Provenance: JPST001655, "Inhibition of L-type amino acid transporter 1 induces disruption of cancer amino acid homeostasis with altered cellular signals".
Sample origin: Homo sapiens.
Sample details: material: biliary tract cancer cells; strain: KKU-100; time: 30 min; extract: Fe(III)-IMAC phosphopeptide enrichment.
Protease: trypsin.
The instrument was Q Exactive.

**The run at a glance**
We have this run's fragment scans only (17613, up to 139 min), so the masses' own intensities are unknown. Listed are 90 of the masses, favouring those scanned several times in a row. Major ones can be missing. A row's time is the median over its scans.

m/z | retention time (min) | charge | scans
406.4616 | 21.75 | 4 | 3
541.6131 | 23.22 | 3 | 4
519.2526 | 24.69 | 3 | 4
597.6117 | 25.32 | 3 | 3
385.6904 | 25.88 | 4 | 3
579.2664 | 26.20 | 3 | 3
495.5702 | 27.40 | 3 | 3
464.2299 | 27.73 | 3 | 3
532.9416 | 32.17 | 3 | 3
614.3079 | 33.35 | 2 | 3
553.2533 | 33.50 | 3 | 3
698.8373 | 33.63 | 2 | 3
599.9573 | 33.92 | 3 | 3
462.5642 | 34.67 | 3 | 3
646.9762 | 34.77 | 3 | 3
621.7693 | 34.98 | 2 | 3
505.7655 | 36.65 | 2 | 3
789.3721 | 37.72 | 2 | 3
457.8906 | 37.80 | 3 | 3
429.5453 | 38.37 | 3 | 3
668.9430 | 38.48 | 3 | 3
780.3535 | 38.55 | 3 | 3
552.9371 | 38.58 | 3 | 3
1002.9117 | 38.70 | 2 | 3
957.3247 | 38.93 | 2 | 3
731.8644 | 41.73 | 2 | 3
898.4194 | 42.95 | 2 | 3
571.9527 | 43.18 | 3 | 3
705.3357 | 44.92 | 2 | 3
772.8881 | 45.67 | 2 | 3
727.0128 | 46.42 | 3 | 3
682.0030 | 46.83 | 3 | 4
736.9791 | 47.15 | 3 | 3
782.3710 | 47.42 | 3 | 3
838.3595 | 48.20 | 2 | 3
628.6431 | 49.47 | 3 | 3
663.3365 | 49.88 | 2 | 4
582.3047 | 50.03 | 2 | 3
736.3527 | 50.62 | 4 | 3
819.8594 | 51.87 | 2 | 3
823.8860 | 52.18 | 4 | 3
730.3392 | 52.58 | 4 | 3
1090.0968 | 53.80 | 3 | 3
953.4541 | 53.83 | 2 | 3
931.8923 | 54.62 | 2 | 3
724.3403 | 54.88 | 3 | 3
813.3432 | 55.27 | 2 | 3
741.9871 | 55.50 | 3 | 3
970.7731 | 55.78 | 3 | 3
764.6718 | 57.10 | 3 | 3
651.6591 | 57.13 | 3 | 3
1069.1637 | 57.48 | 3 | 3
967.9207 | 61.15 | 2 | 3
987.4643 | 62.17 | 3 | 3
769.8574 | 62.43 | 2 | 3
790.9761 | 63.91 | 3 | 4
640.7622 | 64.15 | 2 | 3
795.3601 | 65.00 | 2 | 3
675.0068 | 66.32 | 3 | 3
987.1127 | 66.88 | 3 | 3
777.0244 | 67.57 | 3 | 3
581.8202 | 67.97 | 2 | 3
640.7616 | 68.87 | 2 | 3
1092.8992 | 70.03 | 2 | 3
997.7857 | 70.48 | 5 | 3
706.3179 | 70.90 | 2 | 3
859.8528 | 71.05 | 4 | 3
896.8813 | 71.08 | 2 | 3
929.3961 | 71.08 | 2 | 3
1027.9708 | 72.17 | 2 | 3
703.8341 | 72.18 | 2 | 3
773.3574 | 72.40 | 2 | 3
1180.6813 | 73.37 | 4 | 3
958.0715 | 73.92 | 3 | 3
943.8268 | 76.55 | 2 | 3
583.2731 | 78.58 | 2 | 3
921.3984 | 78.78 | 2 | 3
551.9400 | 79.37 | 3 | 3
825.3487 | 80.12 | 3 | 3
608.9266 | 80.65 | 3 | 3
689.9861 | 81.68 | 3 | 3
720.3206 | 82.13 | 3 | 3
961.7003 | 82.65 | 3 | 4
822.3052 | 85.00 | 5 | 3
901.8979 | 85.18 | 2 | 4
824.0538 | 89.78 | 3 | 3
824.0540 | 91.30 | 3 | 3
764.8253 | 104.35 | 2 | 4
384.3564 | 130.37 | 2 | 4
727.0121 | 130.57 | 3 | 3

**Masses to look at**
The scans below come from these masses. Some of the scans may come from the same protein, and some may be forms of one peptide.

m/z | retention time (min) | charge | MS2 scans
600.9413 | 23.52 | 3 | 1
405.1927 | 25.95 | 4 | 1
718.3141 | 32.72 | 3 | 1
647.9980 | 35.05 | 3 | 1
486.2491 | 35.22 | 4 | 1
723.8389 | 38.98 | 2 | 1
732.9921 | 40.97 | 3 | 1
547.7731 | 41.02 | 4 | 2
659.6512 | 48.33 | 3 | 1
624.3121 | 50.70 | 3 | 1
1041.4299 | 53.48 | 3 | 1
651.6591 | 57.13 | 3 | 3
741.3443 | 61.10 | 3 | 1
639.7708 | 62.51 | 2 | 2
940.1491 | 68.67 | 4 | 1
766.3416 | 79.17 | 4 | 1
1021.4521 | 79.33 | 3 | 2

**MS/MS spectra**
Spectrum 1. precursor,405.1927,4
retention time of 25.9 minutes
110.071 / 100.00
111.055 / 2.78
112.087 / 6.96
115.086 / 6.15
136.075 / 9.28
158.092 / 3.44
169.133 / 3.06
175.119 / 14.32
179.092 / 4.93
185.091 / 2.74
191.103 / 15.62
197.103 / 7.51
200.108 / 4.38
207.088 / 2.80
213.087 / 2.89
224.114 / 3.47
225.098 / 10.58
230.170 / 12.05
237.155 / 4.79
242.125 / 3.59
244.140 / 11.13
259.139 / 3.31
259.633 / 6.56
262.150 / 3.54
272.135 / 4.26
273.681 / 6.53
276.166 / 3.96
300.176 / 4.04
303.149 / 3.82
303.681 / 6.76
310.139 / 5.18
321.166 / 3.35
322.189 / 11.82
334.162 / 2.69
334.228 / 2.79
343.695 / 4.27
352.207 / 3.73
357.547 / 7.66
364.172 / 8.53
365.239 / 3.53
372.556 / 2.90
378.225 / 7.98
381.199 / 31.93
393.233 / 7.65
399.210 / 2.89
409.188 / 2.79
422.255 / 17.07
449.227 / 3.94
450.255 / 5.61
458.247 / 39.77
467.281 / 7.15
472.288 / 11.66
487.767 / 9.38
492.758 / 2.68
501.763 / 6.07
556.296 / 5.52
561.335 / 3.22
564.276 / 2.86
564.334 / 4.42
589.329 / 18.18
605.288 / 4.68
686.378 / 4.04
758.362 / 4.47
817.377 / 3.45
Identified fragments:
  175.12 y1
  393.23 b1
  450.26 b2
  303.68 b3++
  352.21 b4++
  458.25 b6++
  501.76 b7++
  158.09 y1-NH3
  244.14 y2-H3PO4
  381.20 y3-H3PO4
  191.10 y3-H3PO4++
  259.63 y4-H3PO4++
  605.29 y5-H3PO4
  303.15 y5-H3PO4++
  409.19 y7-H3PO4++
  564.28 y10-H3PO4++
  589.33 b3-NH3
  686.38 b4-NH3
  343.70 b4-NH3++
  492.76 b7-H2O++
  365.24 a1
  422.26 a2
  185.09 internal PD-CO
  197.10 internal SH-CO
  207.09 internal SH-H2O
  213.09 internal PD
  225.10 internal SH
  310.14 internal PPD
  110.07 immonium H
  112.09 immonium R-NH3
  136.08 immonium Y
  230.17 whole tag
Leading candidate: [TMT6plex]-YGRPPDSHHS[Phospho]R
Conf.: 0.90
Runners-up: [TMT6plex]-YGRPPDS[Phospho]HHSR, probability 0.10
The fragments leave the site open.
Source protein: Serine/arginine-rich splicing factor 2 (SRSF2, Q01130)

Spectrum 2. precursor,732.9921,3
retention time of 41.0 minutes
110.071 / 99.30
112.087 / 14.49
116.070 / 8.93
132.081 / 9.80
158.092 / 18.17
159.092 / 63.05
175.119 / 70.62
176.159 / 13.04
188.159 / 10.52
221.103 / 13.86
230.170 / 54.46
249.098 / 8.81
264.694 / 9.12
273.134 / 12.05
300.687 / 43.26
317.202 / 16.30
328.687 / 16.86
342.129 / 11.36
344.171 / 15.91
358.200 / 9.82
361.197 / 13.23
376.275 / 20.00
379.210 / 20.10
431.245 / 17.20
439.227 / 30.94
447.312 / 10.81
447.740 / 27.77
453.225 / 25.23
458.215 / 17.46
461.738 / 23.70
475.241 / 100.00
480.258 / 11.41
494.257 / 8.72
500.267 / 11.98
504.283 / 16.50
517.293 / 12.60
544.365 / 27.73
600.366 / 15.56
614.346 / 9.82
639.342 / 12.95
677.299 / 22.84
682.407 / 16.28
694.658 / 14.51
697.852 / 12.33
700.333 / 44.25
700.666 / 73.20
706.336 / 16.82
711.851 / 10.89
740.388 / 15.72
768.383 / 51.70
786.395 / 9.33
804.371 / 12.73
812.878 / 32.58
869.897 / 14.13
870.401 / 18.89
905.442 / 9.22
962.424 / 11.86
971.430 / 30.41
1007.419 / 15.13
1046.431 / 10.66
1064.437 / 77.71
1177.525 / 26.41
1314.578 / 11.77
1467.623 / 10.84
Identified fragments:
  175.12 y1
  361.20 y2
  475.24 y3
  677.30 y5
  1007.42 y9
  1064.44 y10
  1177.53 y11
  1314.58 y12
  317.20 b1
  431.25 b2
  158.09 y1-NH3
  344.17 y2-NH3
  458.22 y3-NH3
  1046.43 y10-H2O
  500.27 b3-H3PO4
  328.69 b4-H3PO4++
  461.74 b6-H3PO4++
  711.85 b12-H3PO4++
  812.88 b14-H3PO4++
  869.90 b15-H3PO4++
  700.33 parent-H3PO4+++
  110.07 immonium H
  112.09 immonium R-NH3
  159.09 immonium W
  230.17 whole tag
  700.67 parent-H3PO4+++ M+1
  870.40 b15-H3PO4++ M+1
Leading candidate: [TMT6plex]-SNS[Phospho]REHLGGGSESDNWR
Conf.: 0.98
Runners-up: none
Source protein: Protein bicaudal C homolog 1 (BICC1, Q9H694)

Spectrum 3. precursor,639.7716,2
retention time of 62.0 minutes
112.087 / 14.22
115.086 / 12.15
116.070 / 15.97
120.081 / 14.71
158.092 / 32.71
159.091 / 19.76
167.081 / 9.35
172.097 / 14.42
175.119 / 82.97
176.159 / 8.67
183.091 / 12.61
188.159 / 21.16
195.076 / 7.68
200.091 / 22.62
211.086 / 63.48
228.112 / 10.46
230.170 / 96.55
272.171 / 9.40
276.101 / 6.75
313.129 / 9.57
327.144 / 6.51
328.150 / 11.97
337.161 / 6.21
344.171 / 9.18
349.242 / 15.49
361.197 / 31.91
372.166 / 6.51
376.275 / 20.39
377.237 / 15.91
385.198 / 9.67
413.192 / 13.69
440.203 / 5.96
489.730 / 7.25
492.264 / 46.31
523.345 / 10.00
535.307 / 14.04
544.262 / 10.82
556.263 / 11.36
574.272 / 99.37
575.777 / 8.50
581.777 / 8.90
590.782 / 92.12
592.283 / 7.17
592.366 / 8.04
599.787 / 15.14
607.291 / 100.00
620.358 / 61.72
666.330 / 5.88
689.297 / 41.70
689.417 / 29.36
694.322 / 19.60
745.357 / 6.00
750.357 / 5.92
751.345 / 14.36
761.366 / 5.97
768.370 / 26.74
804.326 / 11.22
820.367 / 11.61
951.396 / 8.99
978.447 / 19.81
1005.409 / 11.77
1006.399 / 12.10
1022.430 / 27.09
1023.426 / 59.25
Identified fragments:
  175.12 y1
  361.20 y2
  377.24 b1
  492.26 b2
  607.29 b3
  694.32 b4
  751.35 b5
  158.09 y1-NH3
  344.17 y2-NH3
  574.27 y5-H3PO4
  689.30 y6-H3PO4
  804.33 y7-H3PO4
  820.37 b6-H3PO4
  349.24 a1
  666.33 a4
  590.78 parent-H3PO4++
  112.09 immonium R-NH3
  120.08 immonium F
  159.09 immonium W
  230.17 whole tag
Leading candidate: [TMT6plex]-FDDSGS[Phospho]WR
Conf.: 0.98
Runners-up: none
Source protein: Dystonin (DST, Q03001)

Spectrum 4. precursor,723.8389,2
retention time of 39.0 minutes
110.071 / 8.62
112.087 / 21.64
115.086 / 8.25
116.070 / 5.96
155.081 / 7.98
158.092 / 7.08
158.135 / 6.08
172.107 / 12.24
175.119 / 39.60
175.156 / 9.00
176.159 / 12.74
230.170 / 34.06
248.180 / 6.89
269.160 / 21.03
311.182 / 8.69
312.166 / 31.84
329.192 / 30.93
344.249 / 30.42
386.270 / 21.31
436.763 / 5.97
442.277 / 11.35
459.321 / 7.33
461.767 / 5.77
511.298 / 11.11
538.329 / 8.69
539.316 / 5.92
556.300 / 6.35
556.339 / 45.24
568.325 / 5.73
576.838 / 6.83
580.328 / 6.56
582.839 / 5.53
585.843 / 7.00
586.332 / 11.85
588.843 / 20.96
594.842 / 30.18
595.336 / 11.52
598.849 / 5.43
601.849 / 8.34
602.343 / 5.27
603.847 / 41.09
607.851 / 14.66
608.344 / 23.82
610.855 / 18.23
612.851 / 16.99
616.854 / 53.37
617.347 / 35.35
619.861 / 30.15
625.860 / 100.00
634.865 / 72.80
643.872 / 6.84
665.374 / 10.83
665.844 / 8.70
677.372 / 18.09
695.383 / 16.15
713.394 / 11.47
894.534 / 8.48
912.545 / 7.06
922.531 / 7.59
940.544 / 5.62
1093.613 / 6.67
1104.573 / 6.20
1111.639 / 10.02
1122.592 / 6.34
Identified fragments:
  175.12 y1
  329.19 y3
  442.28 y4
  386.27 b1
  158.09 y1-NH3
  311.18 y3-H2O
  312.17 y3-NH3
  511.30 y5-H3PO4
  695.38 y7-H3PO4
  556.34 b3-H3PO4
  459.32 a2
  112.09 immonium R-NH3
  230.17 whole tag
Leading candidate: [TMT6plex]-RTS[Phospho]PSS[Phospho]LPGR
Conf.: 0.85
Runners-up: [TMT6plex]-RTS[Phospho]PS[Phospho]SLPGR, probability 0.10; [TMT6plex]-RT[Phospho]SPSS[Phospho]LPGR, probability 0.05
The fragments leave the site open.
Source protein: Transmembrane protein 201 (TMEM201, Q5SNT2)

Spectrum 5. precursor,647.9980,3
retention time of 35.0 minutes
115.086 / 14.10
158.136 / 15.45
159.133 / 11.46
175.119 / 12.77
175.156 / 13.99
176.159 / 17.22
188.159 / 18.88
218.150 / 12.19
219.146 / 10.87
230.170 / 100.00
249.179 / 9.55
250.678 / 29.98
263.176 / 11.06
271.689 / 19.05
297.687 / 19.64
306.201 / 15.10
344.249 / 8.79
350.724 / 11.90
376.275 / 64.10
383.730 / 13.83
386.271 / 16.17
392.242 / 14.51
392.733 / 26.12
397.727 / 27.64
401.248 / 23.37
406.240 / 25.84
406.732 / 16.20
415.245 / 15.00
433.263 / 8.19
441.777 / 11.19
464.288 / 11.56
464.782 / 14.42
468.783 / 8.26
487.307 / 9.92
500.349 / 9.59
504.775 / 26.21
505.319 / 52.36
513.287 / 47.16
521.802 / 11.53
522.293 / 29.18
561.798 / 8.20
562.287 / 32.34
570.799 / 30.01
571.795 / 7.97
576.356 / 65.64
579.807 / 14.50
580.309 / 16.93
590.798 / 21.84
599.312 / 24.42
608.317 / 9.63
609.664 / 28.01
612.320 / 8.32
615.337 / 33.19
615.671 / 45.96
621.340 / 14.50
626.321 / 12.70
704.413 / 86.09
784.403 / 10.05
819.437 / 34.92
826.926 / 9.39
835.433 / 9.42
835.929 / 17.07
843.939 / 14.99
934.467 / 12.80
Identified fragments:
  376.28 y1
  505.32 y2
  576.36 y3
  704.41 y5
  819.44 y6
  934.47 y7
  386.27 b1
  271.69 b2++
  487.31 y2-H2O
  263.18 b2-NH3++
  306.20 b3-H3PO4++
  406.24 b5-H3PO4++
  513.29 b7-H3PO4++
  570.80 b8-H3PO4++
  599.31 b9-H3PO4++
  615.34 parent-H3PO4+++
  230.17 whole tag
  615.67 parent-H3PO4+++ M+1
Leading candidate: [TMT6plex]-RRS[Phospho]AEVDDGAAEK[TMT6plex]
Conf.: 0.99
Runners-up: none
Source protein: HEAT repeat-containing protein 5A (HEATR5A, Q86XA9)

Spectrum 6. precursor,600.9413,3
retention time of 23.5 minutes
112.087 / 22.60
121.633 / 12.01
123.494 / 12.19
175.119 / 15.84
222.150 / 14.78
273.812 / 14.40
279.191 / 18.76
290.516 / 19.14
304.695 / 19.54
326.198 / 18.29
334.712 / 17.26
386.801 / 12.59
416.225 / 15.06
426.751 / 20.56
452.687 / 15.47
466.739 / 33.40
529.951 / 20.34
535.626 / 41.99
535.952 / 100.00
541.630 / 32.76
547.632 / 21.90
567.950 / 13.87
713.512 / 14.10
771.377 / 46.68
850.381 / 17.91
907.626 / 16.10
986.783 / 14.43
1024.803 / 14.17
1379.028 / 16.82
Identified fragments: nothing assigned
Leading candidate: no peptide assigned

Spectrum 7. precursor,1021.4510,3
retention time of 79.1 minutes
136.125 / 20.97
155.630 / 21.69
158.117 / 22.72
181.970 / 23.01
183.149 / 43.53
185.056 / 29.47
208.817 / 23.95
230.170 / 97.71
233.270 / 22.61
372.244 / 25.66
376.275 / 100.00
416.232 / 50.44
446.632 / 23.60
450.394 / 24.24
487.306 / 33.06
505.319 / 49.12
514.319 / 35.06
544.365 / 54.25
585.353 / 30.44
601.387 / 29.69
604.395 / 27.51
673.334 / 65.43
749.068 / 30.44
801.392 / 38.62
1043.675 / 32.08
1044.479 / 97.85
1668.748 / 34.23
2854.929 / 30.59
Identified fragments:
  376.28 y1
  505.32 y2
  416.23 b2
  673.33 b4
  801.39 b5
  1044.48 b7
  487.31 y2-H2O
  230.17 whole tag
Leading candidate: [TMT6plex]-ADQEQQDPLEYLQS[Phospho]DEEDDEK[TMT6plex]
Conf.: 0.70
Runners-up: [TMT6plex]-ADQEQQDPLEY[Phospho]LQSDEEDDEK[TMT6plex], probability 0.15
The fragments leave the site open.
Source protein: Zinc finger protein 367 (ZNF367, Q7RTV3)

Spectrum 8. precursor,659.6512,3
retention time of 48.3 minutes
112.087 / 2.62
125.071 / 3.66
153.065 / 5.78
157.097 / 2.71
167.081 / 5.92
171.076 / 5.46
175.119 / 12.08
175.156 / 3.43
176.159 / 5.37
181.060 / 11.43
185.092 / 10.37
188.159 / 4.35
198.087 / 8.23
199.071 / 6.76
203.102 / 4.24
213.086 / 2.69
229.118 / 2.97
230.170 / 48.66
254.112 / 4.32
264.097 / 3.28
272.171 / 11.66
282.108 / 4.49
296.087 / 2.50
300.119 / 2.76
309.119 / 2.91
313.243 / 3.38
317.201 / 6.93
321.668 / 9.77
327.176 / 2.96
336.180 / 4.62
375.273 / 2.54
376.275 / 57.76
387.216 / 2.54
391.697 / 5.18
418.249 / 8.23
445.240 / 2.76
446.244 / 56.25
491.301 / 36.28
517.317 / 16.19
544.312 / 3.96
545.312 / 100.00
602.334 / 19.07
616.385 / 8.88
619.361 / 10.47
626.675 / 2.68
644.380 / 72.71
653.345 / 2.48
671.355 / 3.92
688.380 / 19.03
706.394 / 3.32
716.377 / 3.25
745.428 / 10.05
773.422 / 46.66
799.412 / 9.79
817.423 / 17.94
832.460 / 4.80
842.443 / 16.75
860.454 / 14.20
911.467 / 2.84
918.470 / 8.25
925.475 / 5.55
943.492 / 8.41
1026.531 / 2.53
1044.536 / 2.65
Identified fragments:
  376.28 y1
  491.30 y2
  619.36 y3
  317.20 b1
  446.24 b2
  545.31 b3
  644.38 b4
  773.42 b5
  860.45 b6
  602.33 y3-NH3
  688.38 y4-H3PO4
  817.42 y5-H3PO4
  918.47 y6-H3PO4
  842.44 b6-H2O
  943.49 b7-H2O
  1044.54 b8-H2O
  418.25 a2
  517.32 a3
  616.39 a4
  745.43 a5
  832.46 a6
  185.09 internal TT-H2O
  203.10 internal TT
  229.12 internal EV
  230.17 whole tag
Leading candidate: [TMT6plex]-SEVVESTTES[Phospho]QDK[TMT6plex]
Conf.: 0.60
Runners-up: [TMT6plex]-SEVVESTT[Phospho]ESQDK[TMT6plex], probability 0.35
The fragments leave the site open.
Source protein: Telomere-associated protein RIF1 (RIF1, Q5UIP0)

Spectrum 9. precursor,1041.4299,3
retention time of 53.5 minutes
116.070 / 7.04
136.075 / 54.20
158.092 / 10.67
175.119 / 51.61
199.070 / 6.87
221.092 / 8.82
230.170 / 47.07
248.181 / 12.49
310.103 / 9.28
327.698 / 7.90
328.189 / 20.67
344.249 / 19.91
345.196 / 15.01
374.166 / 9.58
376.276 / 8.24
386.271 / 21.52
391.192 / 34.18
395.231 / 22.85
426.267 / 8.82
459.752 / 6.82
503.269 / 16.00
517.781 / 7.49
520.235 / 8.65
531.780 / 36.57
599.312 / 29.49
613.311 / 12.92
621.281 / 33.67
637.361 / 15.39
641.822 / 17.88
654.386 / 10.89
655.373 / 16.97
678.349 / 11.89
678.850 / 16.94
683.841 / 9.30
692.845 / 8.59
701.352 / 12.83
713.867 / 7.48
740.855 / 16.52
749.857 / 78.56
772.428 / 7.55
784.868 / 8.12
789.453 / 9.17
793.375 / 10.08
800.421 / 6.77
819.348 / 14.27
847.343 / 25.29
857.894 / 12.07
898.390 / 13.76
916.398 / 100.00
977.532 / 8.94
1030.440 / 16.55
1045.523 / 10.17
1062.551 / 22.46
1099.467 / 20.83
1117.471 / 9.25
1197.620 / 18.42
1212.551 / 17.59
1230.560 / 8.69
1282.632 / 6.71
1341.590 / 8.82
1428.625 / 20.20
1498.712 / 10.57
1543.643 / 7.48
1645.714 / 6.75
Identified fragments:
  175.12 y1
  391.19 y3
  520.24 y4
  621.28 y5
  386.27 b1
  654.39 b4
  327.70 b4++
  459.75 b6++
  503.27 b7++
  1062.55 b8
  531.78 b8++
  613.31 b9++
  1282.63 b10
  641.82 b10++
  158.09 y1-NH3
  374.17 y3-NH3
  819.35 y7-H3PO4
  916.40 y8-H3PO4
  1030.44 y9-H3PO4
  1117.47 y10-H3PO4
  1230.56 y11-H3PO4
  426.27 b2-NH3
  637.36 b4-NH3
  800.42 b5-NH3
  1045.52 b8-NH3
  740.86 b12-NH3++
  221.09 internal GY
  136.08 immonium Y
  230.17 whole tag
Leading candidate: [TMT6plex]-RGPNYTSGYGTNS[Phospho]ELSNPS[Phospho]ETESER selected as M+1
Conf.: 0.70
Runners-up: [TMT6plex]-RGPNYTSGYGT[Phospho]NSELSNPS[Phospho]ETESER selected as M+1, probability 0.25
The fragments leave the site open.
Source protein: RNA-binding protein FXR1 (FXR1, P51114)

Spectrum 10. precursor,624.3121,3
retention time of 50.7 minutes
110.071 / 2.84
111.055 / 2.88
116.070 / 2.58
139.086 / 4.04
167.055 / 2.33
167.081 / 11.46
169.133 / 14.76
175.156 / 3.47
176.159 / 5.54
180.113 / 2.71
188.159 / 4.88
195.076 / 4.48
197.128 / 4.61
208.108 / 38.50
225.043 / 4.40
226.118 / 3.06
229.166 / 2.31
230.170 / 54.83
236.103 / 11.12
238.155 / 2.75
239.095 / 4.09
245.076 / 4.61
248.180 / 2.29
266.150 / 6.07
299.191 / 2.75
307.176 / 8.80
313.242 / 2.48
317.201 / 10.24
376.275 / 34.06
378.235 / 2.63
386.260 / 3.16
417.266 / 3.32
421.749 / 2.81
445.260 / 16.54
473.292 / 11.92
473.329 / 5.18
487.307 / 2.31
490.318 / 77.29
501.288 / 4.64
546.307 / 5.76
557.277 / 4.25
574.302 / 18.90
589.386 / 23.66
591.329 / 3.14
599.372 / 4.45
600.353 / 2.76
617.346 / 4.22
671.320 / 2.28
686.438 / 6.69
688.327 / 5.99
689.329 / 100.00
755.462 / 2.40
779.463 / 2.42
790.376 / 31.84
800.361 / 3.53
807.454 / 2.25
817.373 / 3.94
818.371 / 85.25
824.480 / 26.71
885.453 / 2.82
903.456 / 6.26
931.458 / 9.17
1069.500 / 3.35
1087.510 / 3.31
Identified fragments:
  376.28 y1
  490.32 y2
  589.39 y3
  686.44 y4
  317.20 b1
  445.26 b2
  574.30 b3
  689.33 b4
  818.37 b5
  931.46 b6
  473.29 y2-NH3
  755.46 y5-H3PO4
  378.24 y5-H3PO4++
  421.75 y6-H3PO4++
  557.28 b3-NH3
  671.32 b4-H2O
  800.36 b5-H2O
  1087.51 b8-H3PO4
  417.27 a2
  546.31 a3
  790.38 a5
  903.46 a6
  169.13 internal PV-CO
  197.13 internal PV
  245.08 internal ED
  230.17 whole tag
Leading candidate: [TMT6plex]-SQEDEISS[Phospho]PVNK[TMT6plex]
Conf.: 0.95
Runners-up: none
Source protein: Telomere-associated protein RIF1 (RIF1, Q5UIP0)

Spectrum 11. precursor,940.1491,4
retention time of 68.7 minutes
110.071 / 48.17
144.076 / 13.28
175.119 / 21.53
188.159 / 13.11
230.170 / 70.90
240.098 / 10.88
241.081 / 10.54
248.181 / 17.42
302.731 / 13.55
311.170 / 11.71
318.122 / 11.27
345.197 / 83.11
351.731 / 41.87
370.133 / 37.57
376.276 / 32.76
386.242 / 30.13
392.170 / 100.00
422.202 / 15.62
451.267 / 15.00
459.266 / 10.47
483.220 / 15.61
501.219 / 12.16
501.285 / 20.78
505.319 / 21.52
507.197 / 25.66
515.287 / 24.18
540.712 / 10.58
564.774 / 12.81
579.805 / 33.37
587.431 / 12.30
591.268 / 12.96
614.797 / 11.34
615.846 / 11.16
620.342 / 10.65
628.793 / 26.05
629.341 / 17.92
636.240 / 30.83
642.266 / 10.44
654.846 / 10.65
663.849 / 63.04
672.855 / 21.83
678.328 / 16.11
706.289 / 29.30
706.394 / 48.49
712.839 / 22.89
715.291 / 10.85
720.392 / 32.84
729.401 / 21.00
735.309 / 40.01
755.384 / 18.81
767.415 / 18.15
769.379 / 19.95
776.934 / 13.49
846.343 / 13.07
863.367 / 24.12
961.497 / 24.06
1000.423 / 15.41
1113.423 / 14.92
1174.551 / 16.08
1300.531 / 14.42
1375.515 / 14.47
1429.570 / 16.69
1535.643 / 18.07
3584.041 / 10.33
Identified fragments:
  175.12 y1
  392.17 y3
  507.20 y4
  636.24 y5
  735.31 y6
  863.37 y7
  1000.42 y8
  1300.53 y11
  1429.57 y12
  715.29 y12++
  587.43 b1
  351.73 b2++
  628.79 b6++
  678.33 b7++
  318.12 y2-NH3
  846.34 y7-NH3
  706.29 y12-H2O++
  386.24 b3-H3PO4++
  515.29 b5-H3PO4++
  579.81 b6-H3PO4++
  629.34 b7-H3PO4++
  712.84 b8-H3PO4++
  769.38 b9-H3PO4++
  110.07 immonium H
  230.17 whole tag
Leading candidate: [TMT6plex]-K[TMT6plex]DS[Phospho]EEEVS[Phospho]LLGS[Phospho]QDIEEGNHQVEDGC[Carbamidomethyl]R
Conf.: 0.98
Runners-up: none
Source protein: V-type proton ATPase 116 kDa subunit a 2 (ATP6V0A2, Q9Y487)

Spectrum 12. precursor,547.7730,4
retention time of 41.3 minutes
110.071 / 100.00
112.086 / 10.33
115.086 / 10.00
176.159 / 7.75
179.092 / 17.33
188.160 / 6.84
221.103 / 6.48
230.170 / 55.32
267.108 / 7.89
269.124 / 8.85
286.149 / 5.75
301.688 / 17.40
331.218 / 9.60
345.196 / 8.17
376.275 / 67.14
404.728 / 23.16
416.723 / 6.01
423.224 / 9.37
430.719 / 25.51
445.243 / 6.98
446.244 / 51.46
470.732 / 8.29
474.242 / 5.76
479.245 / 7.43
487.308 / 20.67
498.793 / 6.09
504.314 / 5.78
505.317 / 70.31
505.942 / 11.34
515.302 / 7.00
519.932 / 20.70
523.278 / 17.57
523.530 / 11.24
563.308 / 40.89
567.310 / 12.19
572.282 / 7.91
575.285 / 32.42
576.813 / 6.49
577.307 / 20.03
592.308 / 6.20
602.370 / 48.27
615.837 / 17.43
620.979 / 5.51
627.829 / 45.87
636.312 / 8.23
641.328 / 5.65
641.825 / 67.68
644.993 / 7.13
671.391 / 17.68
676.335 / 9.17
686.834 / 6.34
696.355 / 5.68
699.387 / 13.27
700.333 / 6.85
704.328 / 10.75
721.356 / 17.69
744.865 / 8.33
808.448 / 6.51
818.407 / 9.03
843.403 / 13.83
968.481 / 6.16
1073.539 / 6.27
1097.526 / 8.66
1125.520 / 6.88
Identified fragments:
  376.28 y1
  505.32 y2
  602.37 y3
  301.69 y3++
  331.22 b1
  446.24 b2
  575.29 b3
  704.33 b4
  430.72 b5++
  479.25 b6++
  577.31 b8++
  641.83 b9++
  487.31 y2-H2O
  671.39 y4-H3PO4
  808.45 y5-H3PO4
  404.73 y5-H3PO4++
  567.31 y8-H3PO4++
  615.84 y9-H3PO4++
  843.40 b5-NH3
  470.73 b6-NH3++
  744.87 b11-H3PO4++
  676.34 a4
  523.28 parent-H3PO4++++
  267.11 internal EH
  286.15 internal ER
  423.22 internal PPVE
  110.07 immonium H
  112.09 immonium R-NH3
  230.17 whole tag
  523.53 parent-H3PO4++++ M+1
Leading candidate: [TMT6plex]-TDEERPPVEHS[Phospho]PEK[TMT6plex]
Conf.: 0.99
Runners-up: none
Source protein: Transcription elongation factor A protein-like 1 (TCEAL1, Q15170)

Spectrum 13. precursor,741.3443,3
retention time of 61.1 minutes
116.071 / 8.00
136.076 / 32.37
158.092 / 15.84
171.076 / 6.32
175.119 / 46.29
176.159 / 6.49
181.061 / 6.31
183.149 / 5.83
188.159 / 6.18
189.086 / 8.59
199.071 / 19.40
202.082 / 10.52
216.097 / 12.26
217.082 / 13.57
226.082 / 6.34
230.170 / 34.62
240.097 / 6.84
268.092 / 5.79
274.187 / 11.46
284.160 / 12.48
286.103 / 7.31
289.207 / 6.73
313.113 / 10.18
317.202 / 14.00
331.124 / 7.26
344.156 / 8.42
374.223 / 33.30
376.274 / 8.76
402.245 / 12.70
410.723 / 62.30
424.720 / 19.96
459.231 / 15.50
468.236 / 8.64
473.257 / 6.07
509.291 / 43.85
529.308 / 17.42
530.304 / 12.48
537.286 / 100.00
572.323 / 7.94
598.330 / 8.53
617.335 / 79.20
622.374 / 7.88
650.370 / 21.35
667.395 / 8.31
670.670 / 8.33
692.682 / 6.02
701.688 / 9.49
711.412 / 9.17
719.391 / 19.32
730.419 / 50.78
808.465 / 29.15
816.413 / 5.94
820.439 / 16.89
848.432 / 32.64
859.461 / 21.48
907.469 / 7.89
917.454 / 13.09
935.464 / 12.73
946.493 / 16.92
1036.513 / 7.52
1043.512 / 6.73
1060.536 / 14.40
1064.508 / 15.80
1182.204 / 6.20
Identified fragments:
  175.12 y1
  274.19 y2
  402.25 y3
  530.30 y4
  617.34 y5
  730.42 y6
  859.46 y7
  946.49 y8
  1060.54 y9
  317.20 b1
  374.22 b2
  537.29 b3
  650.37 b4
  158.09 y1-NH3
  1043.51 y9-NH3
  719.39 b5-H3PO4
  848.43 b6-H3PO4
  935.46 b7-H3PO4
  1064.51 b8-H3PO4
  289.21 a1
  509.29 a3
  622.37 a4
  189.09 internal ES-CO
  199.07 internal ES-H2O
  202.08 internal NS
  216.10 internal SQ
  217.08 internal ES
  313.11 internal SEN-H2O
  331.12 internal SEN
  344.16 internal SQQ
  136.08 immonium Y
  230.17 whole tag
Leading candidate: [TMT6plex]-SGYIS[Phospho]ESENSEISQQVR
Conf.: 0.95
Runners-up: none
Source protein: ATPase family AAA domain-containing protein 5 (ATAD5, Q96QE3)

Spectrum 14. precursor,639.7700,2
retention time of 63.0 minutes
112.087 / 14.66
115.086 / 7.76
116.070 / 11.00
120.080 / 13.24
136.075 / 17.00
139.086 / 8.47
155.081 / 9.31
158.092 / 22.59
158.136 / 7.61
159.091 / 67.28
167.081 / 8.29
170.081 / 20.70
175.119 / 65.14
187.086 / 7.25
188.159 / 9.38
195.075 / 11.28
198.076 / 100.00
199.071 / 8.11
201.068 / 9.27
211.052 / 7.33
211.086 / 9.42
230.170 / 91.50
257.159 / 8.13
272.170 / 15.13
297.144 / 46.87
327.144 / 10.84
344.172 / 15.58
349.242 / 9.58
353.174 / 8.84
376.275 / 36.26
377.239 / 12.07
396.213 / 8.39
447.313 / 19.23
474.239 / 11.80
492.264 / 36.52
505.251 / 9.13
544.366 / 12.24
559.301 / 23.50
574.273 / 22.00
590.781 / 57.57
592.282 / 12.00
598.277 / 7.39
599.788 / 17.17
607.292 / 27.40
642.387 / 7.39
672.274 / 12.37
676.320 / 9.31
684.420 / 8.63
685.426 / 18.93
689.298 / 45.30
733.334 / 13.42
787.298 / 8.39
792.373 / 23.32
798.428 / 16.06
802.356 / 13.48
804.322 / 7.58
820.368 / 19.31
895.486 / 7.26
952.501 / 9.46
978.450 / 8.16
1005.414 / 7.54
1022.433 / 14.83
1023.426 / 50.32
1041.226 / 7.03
The same precursor as scan 3. A modification may sit on another residue here, which would move the fragments between the two sites. Shared peaks include that scan's b1, b2, b3 and y1.
Identified fragments:
  175.12 y1
  505.25 y4
  377.24 b1
  492.26 b2
  607.29 b3
  158.09 y1-NH3
  344.17 y2-NH3
  574.27 y5-H3PO4
  689.30 y6-H3PO4
  804.32 y7-H3PO4
  676.32 b4-H3PO4
  733.33 b5-H3PO4
  820.37 b6-H3PO4
  349.24 a1
  590.78 parent-H3PO4++
  112.09 immonium R-NH3
  120.08 immonium F
  159.09 immonium W
  230.17 whole tag
Leading candidate: [TMT6plex]-FDDS[Phospho]GSWR
Conf.: 0.98
Runners-up: none
Source protein: Dystonin (DST, Q03001)

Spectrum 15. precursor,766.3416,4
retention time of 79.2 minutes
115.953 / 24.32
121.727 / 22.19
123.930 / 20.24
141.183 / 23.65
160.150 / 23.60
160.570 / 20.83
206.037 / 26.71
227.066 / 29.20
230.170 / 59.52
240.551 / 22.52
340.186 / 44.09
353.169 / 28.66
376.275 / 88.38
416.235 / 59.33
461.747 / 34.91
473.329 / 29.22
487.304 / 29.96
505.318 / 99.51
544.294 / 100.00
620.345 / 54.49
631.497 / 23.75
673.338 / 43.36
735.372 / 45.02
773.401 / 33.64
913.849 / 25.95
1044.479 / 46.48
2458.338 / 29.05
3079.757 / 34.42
Identified fragments:
  376.28 y1
  505.32 y2
  620.35 y3
  735.37 y4
  416.24 b2
  544.29 b3
  673.34 b4
  1044.48 b7
  487.30 y2-H2O
  340.19 internal PLE
  230.17 whole tag
Leading candidate: [TMT6plex]-ADQEQQDPLEYLQS[Phospho]DEEDDEK[TMT6plex]
Conf.: 0.70
Runners-up: [TMT6plex]-ADQEQQDPLEY[Phospho]LQSDEEDDEK[TMT6plex], probability 0.20
The fragments leave the site open.
Source protein: Zinc finger protein 367 (ZNF367, Q7RTV3)

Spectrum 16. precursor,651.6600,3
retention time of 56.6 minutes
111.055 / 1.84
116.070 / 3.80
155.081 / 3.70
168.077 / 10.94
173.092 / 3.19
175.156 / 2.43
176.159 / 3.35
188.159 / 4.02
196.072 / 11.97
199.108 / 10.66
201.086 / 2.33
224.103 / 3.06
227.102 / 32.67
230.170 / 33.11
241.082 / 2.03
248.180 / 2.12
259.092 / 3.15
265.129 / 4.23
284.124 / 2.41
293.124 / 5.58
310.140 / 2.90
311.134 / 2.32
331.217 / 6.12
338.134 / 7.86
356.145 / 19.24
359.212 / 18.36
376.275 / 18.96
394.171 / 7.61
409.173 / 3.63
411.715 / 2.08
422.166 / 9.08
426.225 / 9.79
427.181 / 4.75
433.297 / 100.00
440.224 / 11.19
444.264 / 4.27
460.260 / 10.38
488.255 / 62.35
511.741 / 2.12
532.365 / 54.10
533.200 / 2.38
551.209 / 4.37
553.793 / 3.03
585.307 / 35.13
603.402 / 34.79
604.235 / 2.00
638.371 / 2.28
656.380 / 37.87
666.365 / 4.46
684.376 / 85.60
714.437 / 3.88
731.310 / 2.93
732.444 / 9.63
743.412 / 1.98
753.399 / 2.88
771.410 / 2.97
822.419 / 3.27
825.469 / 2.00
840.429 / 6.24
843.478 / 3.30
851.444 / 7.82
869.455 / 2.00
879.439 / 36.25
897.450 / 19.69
Identified fragments:
  376.28 y1
  433.30 y2
  532.37 y3
  603.40 y4
  732.44 y5
  359.21 b1
  488.26 b2
  585.31 b3
  684.38 b4
  771.41 b5
  714.44 y5-H2O
  843.48 y6-H2O
  666.37 b4-H2O
  753.40 b5-H2O
  840.43 b6-H3PO4
  897.45 b7-H3PO4
  331.22 a1
  460.26 a2
  656.38 a4
  743.41 a5
  155.08 internal GP
  173.09 internal EA-CO
  199.11 internal EP-CO
  201.09 internal EA
  227.10 internal EP
  241.08 internal EE-H2O
  259.09 internal EE
  284.12 internal GPE
  338.13 internal PEE-H2O
  356.15 internal PEE
  427.18 internal PEEA
  230.17 whole tag
Leading candidate: [TMT6plex]-EEPVSS[Phospho]GPEEAVGK[TMT6plex]
Conf.: 0.95
Runners-up: none
Source protein: Nucleolar protein 56 (NOP56, O00567)

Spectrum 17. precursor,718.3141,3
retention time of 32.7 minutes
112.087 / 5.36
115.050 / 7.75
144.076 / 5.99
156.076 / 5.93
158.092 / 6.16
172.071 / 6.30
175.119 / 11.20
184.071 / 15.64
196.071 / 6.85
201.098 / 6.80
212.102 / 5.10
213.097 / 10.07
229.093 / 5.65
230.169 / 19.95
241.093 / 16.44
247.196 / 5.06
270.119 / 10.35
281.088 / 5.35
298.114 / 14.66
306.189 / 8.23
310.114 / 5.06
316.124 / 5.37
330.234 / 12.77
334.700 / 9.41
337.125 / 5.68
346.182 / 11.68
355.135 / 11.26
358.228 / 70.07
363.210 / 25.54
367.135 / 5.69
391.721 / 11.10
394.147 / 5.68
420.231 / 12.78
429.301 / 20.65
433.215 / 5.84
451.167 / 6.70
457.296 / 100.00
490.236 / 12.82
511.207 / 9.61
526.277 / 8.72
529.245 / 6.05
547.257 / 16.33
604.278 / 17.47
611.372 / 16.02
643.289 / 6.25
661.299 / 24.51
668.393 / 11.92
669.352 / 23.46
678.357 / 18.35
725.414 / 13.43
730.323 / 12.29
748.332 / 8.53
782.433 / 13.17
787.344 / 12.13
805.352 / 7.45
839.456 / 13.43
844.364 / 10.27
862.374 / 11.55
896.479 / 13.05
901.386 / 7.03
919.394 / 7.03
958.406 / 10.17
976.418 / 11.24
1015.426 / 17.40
Identified fragments:
  175.12 y1
  346.18 y4
  433.22 y5
  490.24 y6
  547.26 y7
  604.28 y8
  661.30 y9
  748.33 y10
  805.35 y11
  862.37 y12
  919.39 y13
  976.42 y14
  358.23 b1
  457.30 b2
  611.37 b4
  668.39 b5
  725.41 b6
  782.43 b7
  839.46 b8
  896.48 b9
  158.09 y1-NH3
  529.25 y7-H2O
  643.29 y9-H2O
  730.32 y10-H2O
  787.34 y11-H2O
  844.36 y12-H2O
  901.39 y13-H2O
  958.41 y14-H2O
  1015.43 y15-H2O
  330.23 a1
  429.30 a2
  115.05 internal GG
  172.07 internal GGG
  212.10 internal PGG
  229.09 internal GGGG
  112.09 immonium R-NH3
  230.17 whole tag
Leading candidate: [TMT6plex]-QVPGGGGGGGS[Phospho]GGGGGSGGGGSGGGR
Conf.: 0.95
Runners-up: none
Source protein: Signal recognition particle subunit SRP68 (SRP68, Q9UHB9)

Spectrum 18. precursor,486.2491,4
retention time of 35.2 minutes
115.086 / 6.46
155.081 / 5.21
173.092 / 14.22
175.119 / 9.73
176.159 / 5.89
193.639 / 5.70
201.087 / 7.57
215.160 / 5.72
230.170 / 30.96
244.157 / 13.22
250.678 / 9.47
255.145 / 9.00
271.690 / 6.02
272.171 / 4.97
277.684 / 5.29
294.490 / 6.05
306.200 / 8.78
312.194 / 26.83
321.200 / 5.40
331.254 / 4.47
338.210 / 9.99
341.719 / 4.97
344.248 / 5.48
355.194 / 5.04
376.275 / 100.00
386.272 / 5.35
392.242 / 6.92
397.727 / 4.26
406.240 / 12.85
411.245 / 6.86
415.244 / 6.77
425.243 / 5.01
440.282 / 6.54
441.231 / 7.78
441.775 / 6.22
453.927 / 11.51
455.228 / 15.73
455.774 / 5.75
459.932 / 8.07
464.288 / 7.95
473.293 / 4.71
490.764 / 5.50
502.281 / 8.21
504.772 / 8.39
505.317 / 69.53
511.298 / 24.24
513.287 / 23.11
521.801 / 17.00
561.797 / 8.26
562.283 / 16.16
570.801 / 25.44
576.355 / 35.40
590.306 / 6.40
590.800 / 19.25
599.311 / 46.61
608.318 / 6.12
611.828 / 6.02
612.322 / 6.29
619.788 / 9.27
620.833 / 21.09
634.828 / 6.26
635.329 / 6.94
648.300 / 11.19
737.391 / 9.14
Same neutral mass as scan 5, at another charge and at about the same time. Shared peaks include that scan's b1, b2++, y1, y2 and y3.
Identified fragments:
  376.28 y1
  505.32 y2
  576.36 y3
  386.27 b1
  193.64 b1++
  271.69 b2++
  455.23 b5++
  619.79 b8++
  648.30 b9++
  244.16 y2-H2O++
  306.20 b3-H3PO4++
  341.72 b4-H3PO4++
  406.24 b5-H3PO4++
  455.77 b6-H3PO4++
  513.29 b7-H3PO4++
  570.80 b8-H3PO4++
  599.31 b9-H3PO4++
  634.83 b10-H3PO4++
  173.09 internal AE-CO
  201.09 internal AE
  230.17 whole tag
  635.33 b10-H3PO4++ M+1
Leading candidate: [TMT6plex]-RRS[Phospho]AEVDDGAAEK[TMT6plex]
Conf.: 0.99
Runners-up: none
Source protein: HEAT repeat-containing protein 5A (HEATR5A, Q86XA9)

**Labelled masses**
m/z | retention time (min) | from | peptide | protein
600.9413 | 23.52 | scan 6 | no label | -
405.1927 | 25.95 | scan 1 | [TMT6plex]-YGRPPDSHHS[Phospho]R (site uncertain) | SRSF2
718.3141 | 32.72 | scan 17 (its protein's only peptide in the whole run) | [TMT6plex]-QVPGGGGGGGS[Phospho]GGGGGSGGGGSGGGR | SRP68 (rests on one peptide)
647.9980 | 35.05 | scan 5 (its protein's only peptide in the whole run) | [TMT6plex]-RRS[Phospho]AEVDDGAAEK[TMT6plex] | HEATR5A (rests on one peptide)
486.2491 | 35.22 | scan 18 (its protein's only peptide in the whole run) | [TMT6plex]-RRS[Phospho]AEVDDGAAEK[TMT6plex] | HEATR5A (rests on one peptide)
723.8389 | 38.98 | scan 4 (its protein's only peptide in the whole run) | [TMT6plex]-RTS[Phospho]PSS[Phospho]LPGR (site uncertain) | TMEM201 (rests on one peptide)
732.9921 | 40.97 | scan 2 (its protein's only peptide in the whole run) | [TMT6plex]-SNS[Phospho]REHLGGGSESDNWR | BICC1 (rests on one peptide)
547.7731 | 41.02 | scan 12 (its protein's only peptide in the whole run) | [TMT6plex]-TDEERPPVEHS[Phospho]PEK[TMT6plex] | TCEAL1 (rests on one peptide)
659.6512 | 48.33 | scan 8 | [TMT6plex]-SEVVESTTES[Phospho]QDK[TMT6plex] (site uncertain) | RIF1
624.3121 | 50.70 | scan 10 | [TMT6plex]-SQEDEISS[Phospho]PVNK[TMT6plex] | RIF1
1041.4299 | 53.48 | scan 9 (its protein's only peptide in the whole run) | [TMT6plex]-RGPNYTSGYGTNS[Phospho]ELSNPS[Phospho]ETESER selected as M+1 (site uncertain) | FXR1 (rests on one peptide)
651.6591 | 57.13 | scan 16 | [TMT6plex]-EEPVSS[Phospho]GPEEAVGK[TMT6plex] | NOP56
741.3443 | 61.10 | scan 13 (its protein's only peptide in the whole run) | [TMT6plex]-SGYIS[Phospho]ESENSEISQQVR | ATAD5 (rests on one peptide)
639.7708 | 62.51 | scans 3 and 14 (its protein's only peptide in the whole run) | [TMT6plex]-FDDSGS[Phospho]WR | DST (rests on one peptide)
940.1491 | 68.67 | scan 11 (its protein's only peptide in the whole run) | [TMT6plex]-K[TMT6plex]DS[Phospho]EEEVS[Phospho]LLGS[Phospho]QDIEEGNHQVEDGC[Carbamidomethyl]R | ATP6V0A2 (rests on one peptide)
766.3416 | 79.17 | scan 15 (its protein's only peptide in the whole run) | [TMT6plex]-ADQEQQDPLEYLQS[Phospho]DEEDDEK[TMT6plex] (site uncertain) | ZNF367 (rests on one peptide)
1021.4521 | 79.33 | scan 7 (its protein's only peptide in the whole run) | [TMT6plex]-ADQEQQDPLEYLQS[Phospho]DEEDDEK[TMT6plex] (site uncertain) | ZNF367 (rests on one peptide)

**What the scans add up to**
- Scans 8 and 10: 2 peptides of Telomere-associated protein RIF1 (RIF1, Q5UIP0). These scans cover residues 1422-1434 and 2189-2200 of its 2472 residues.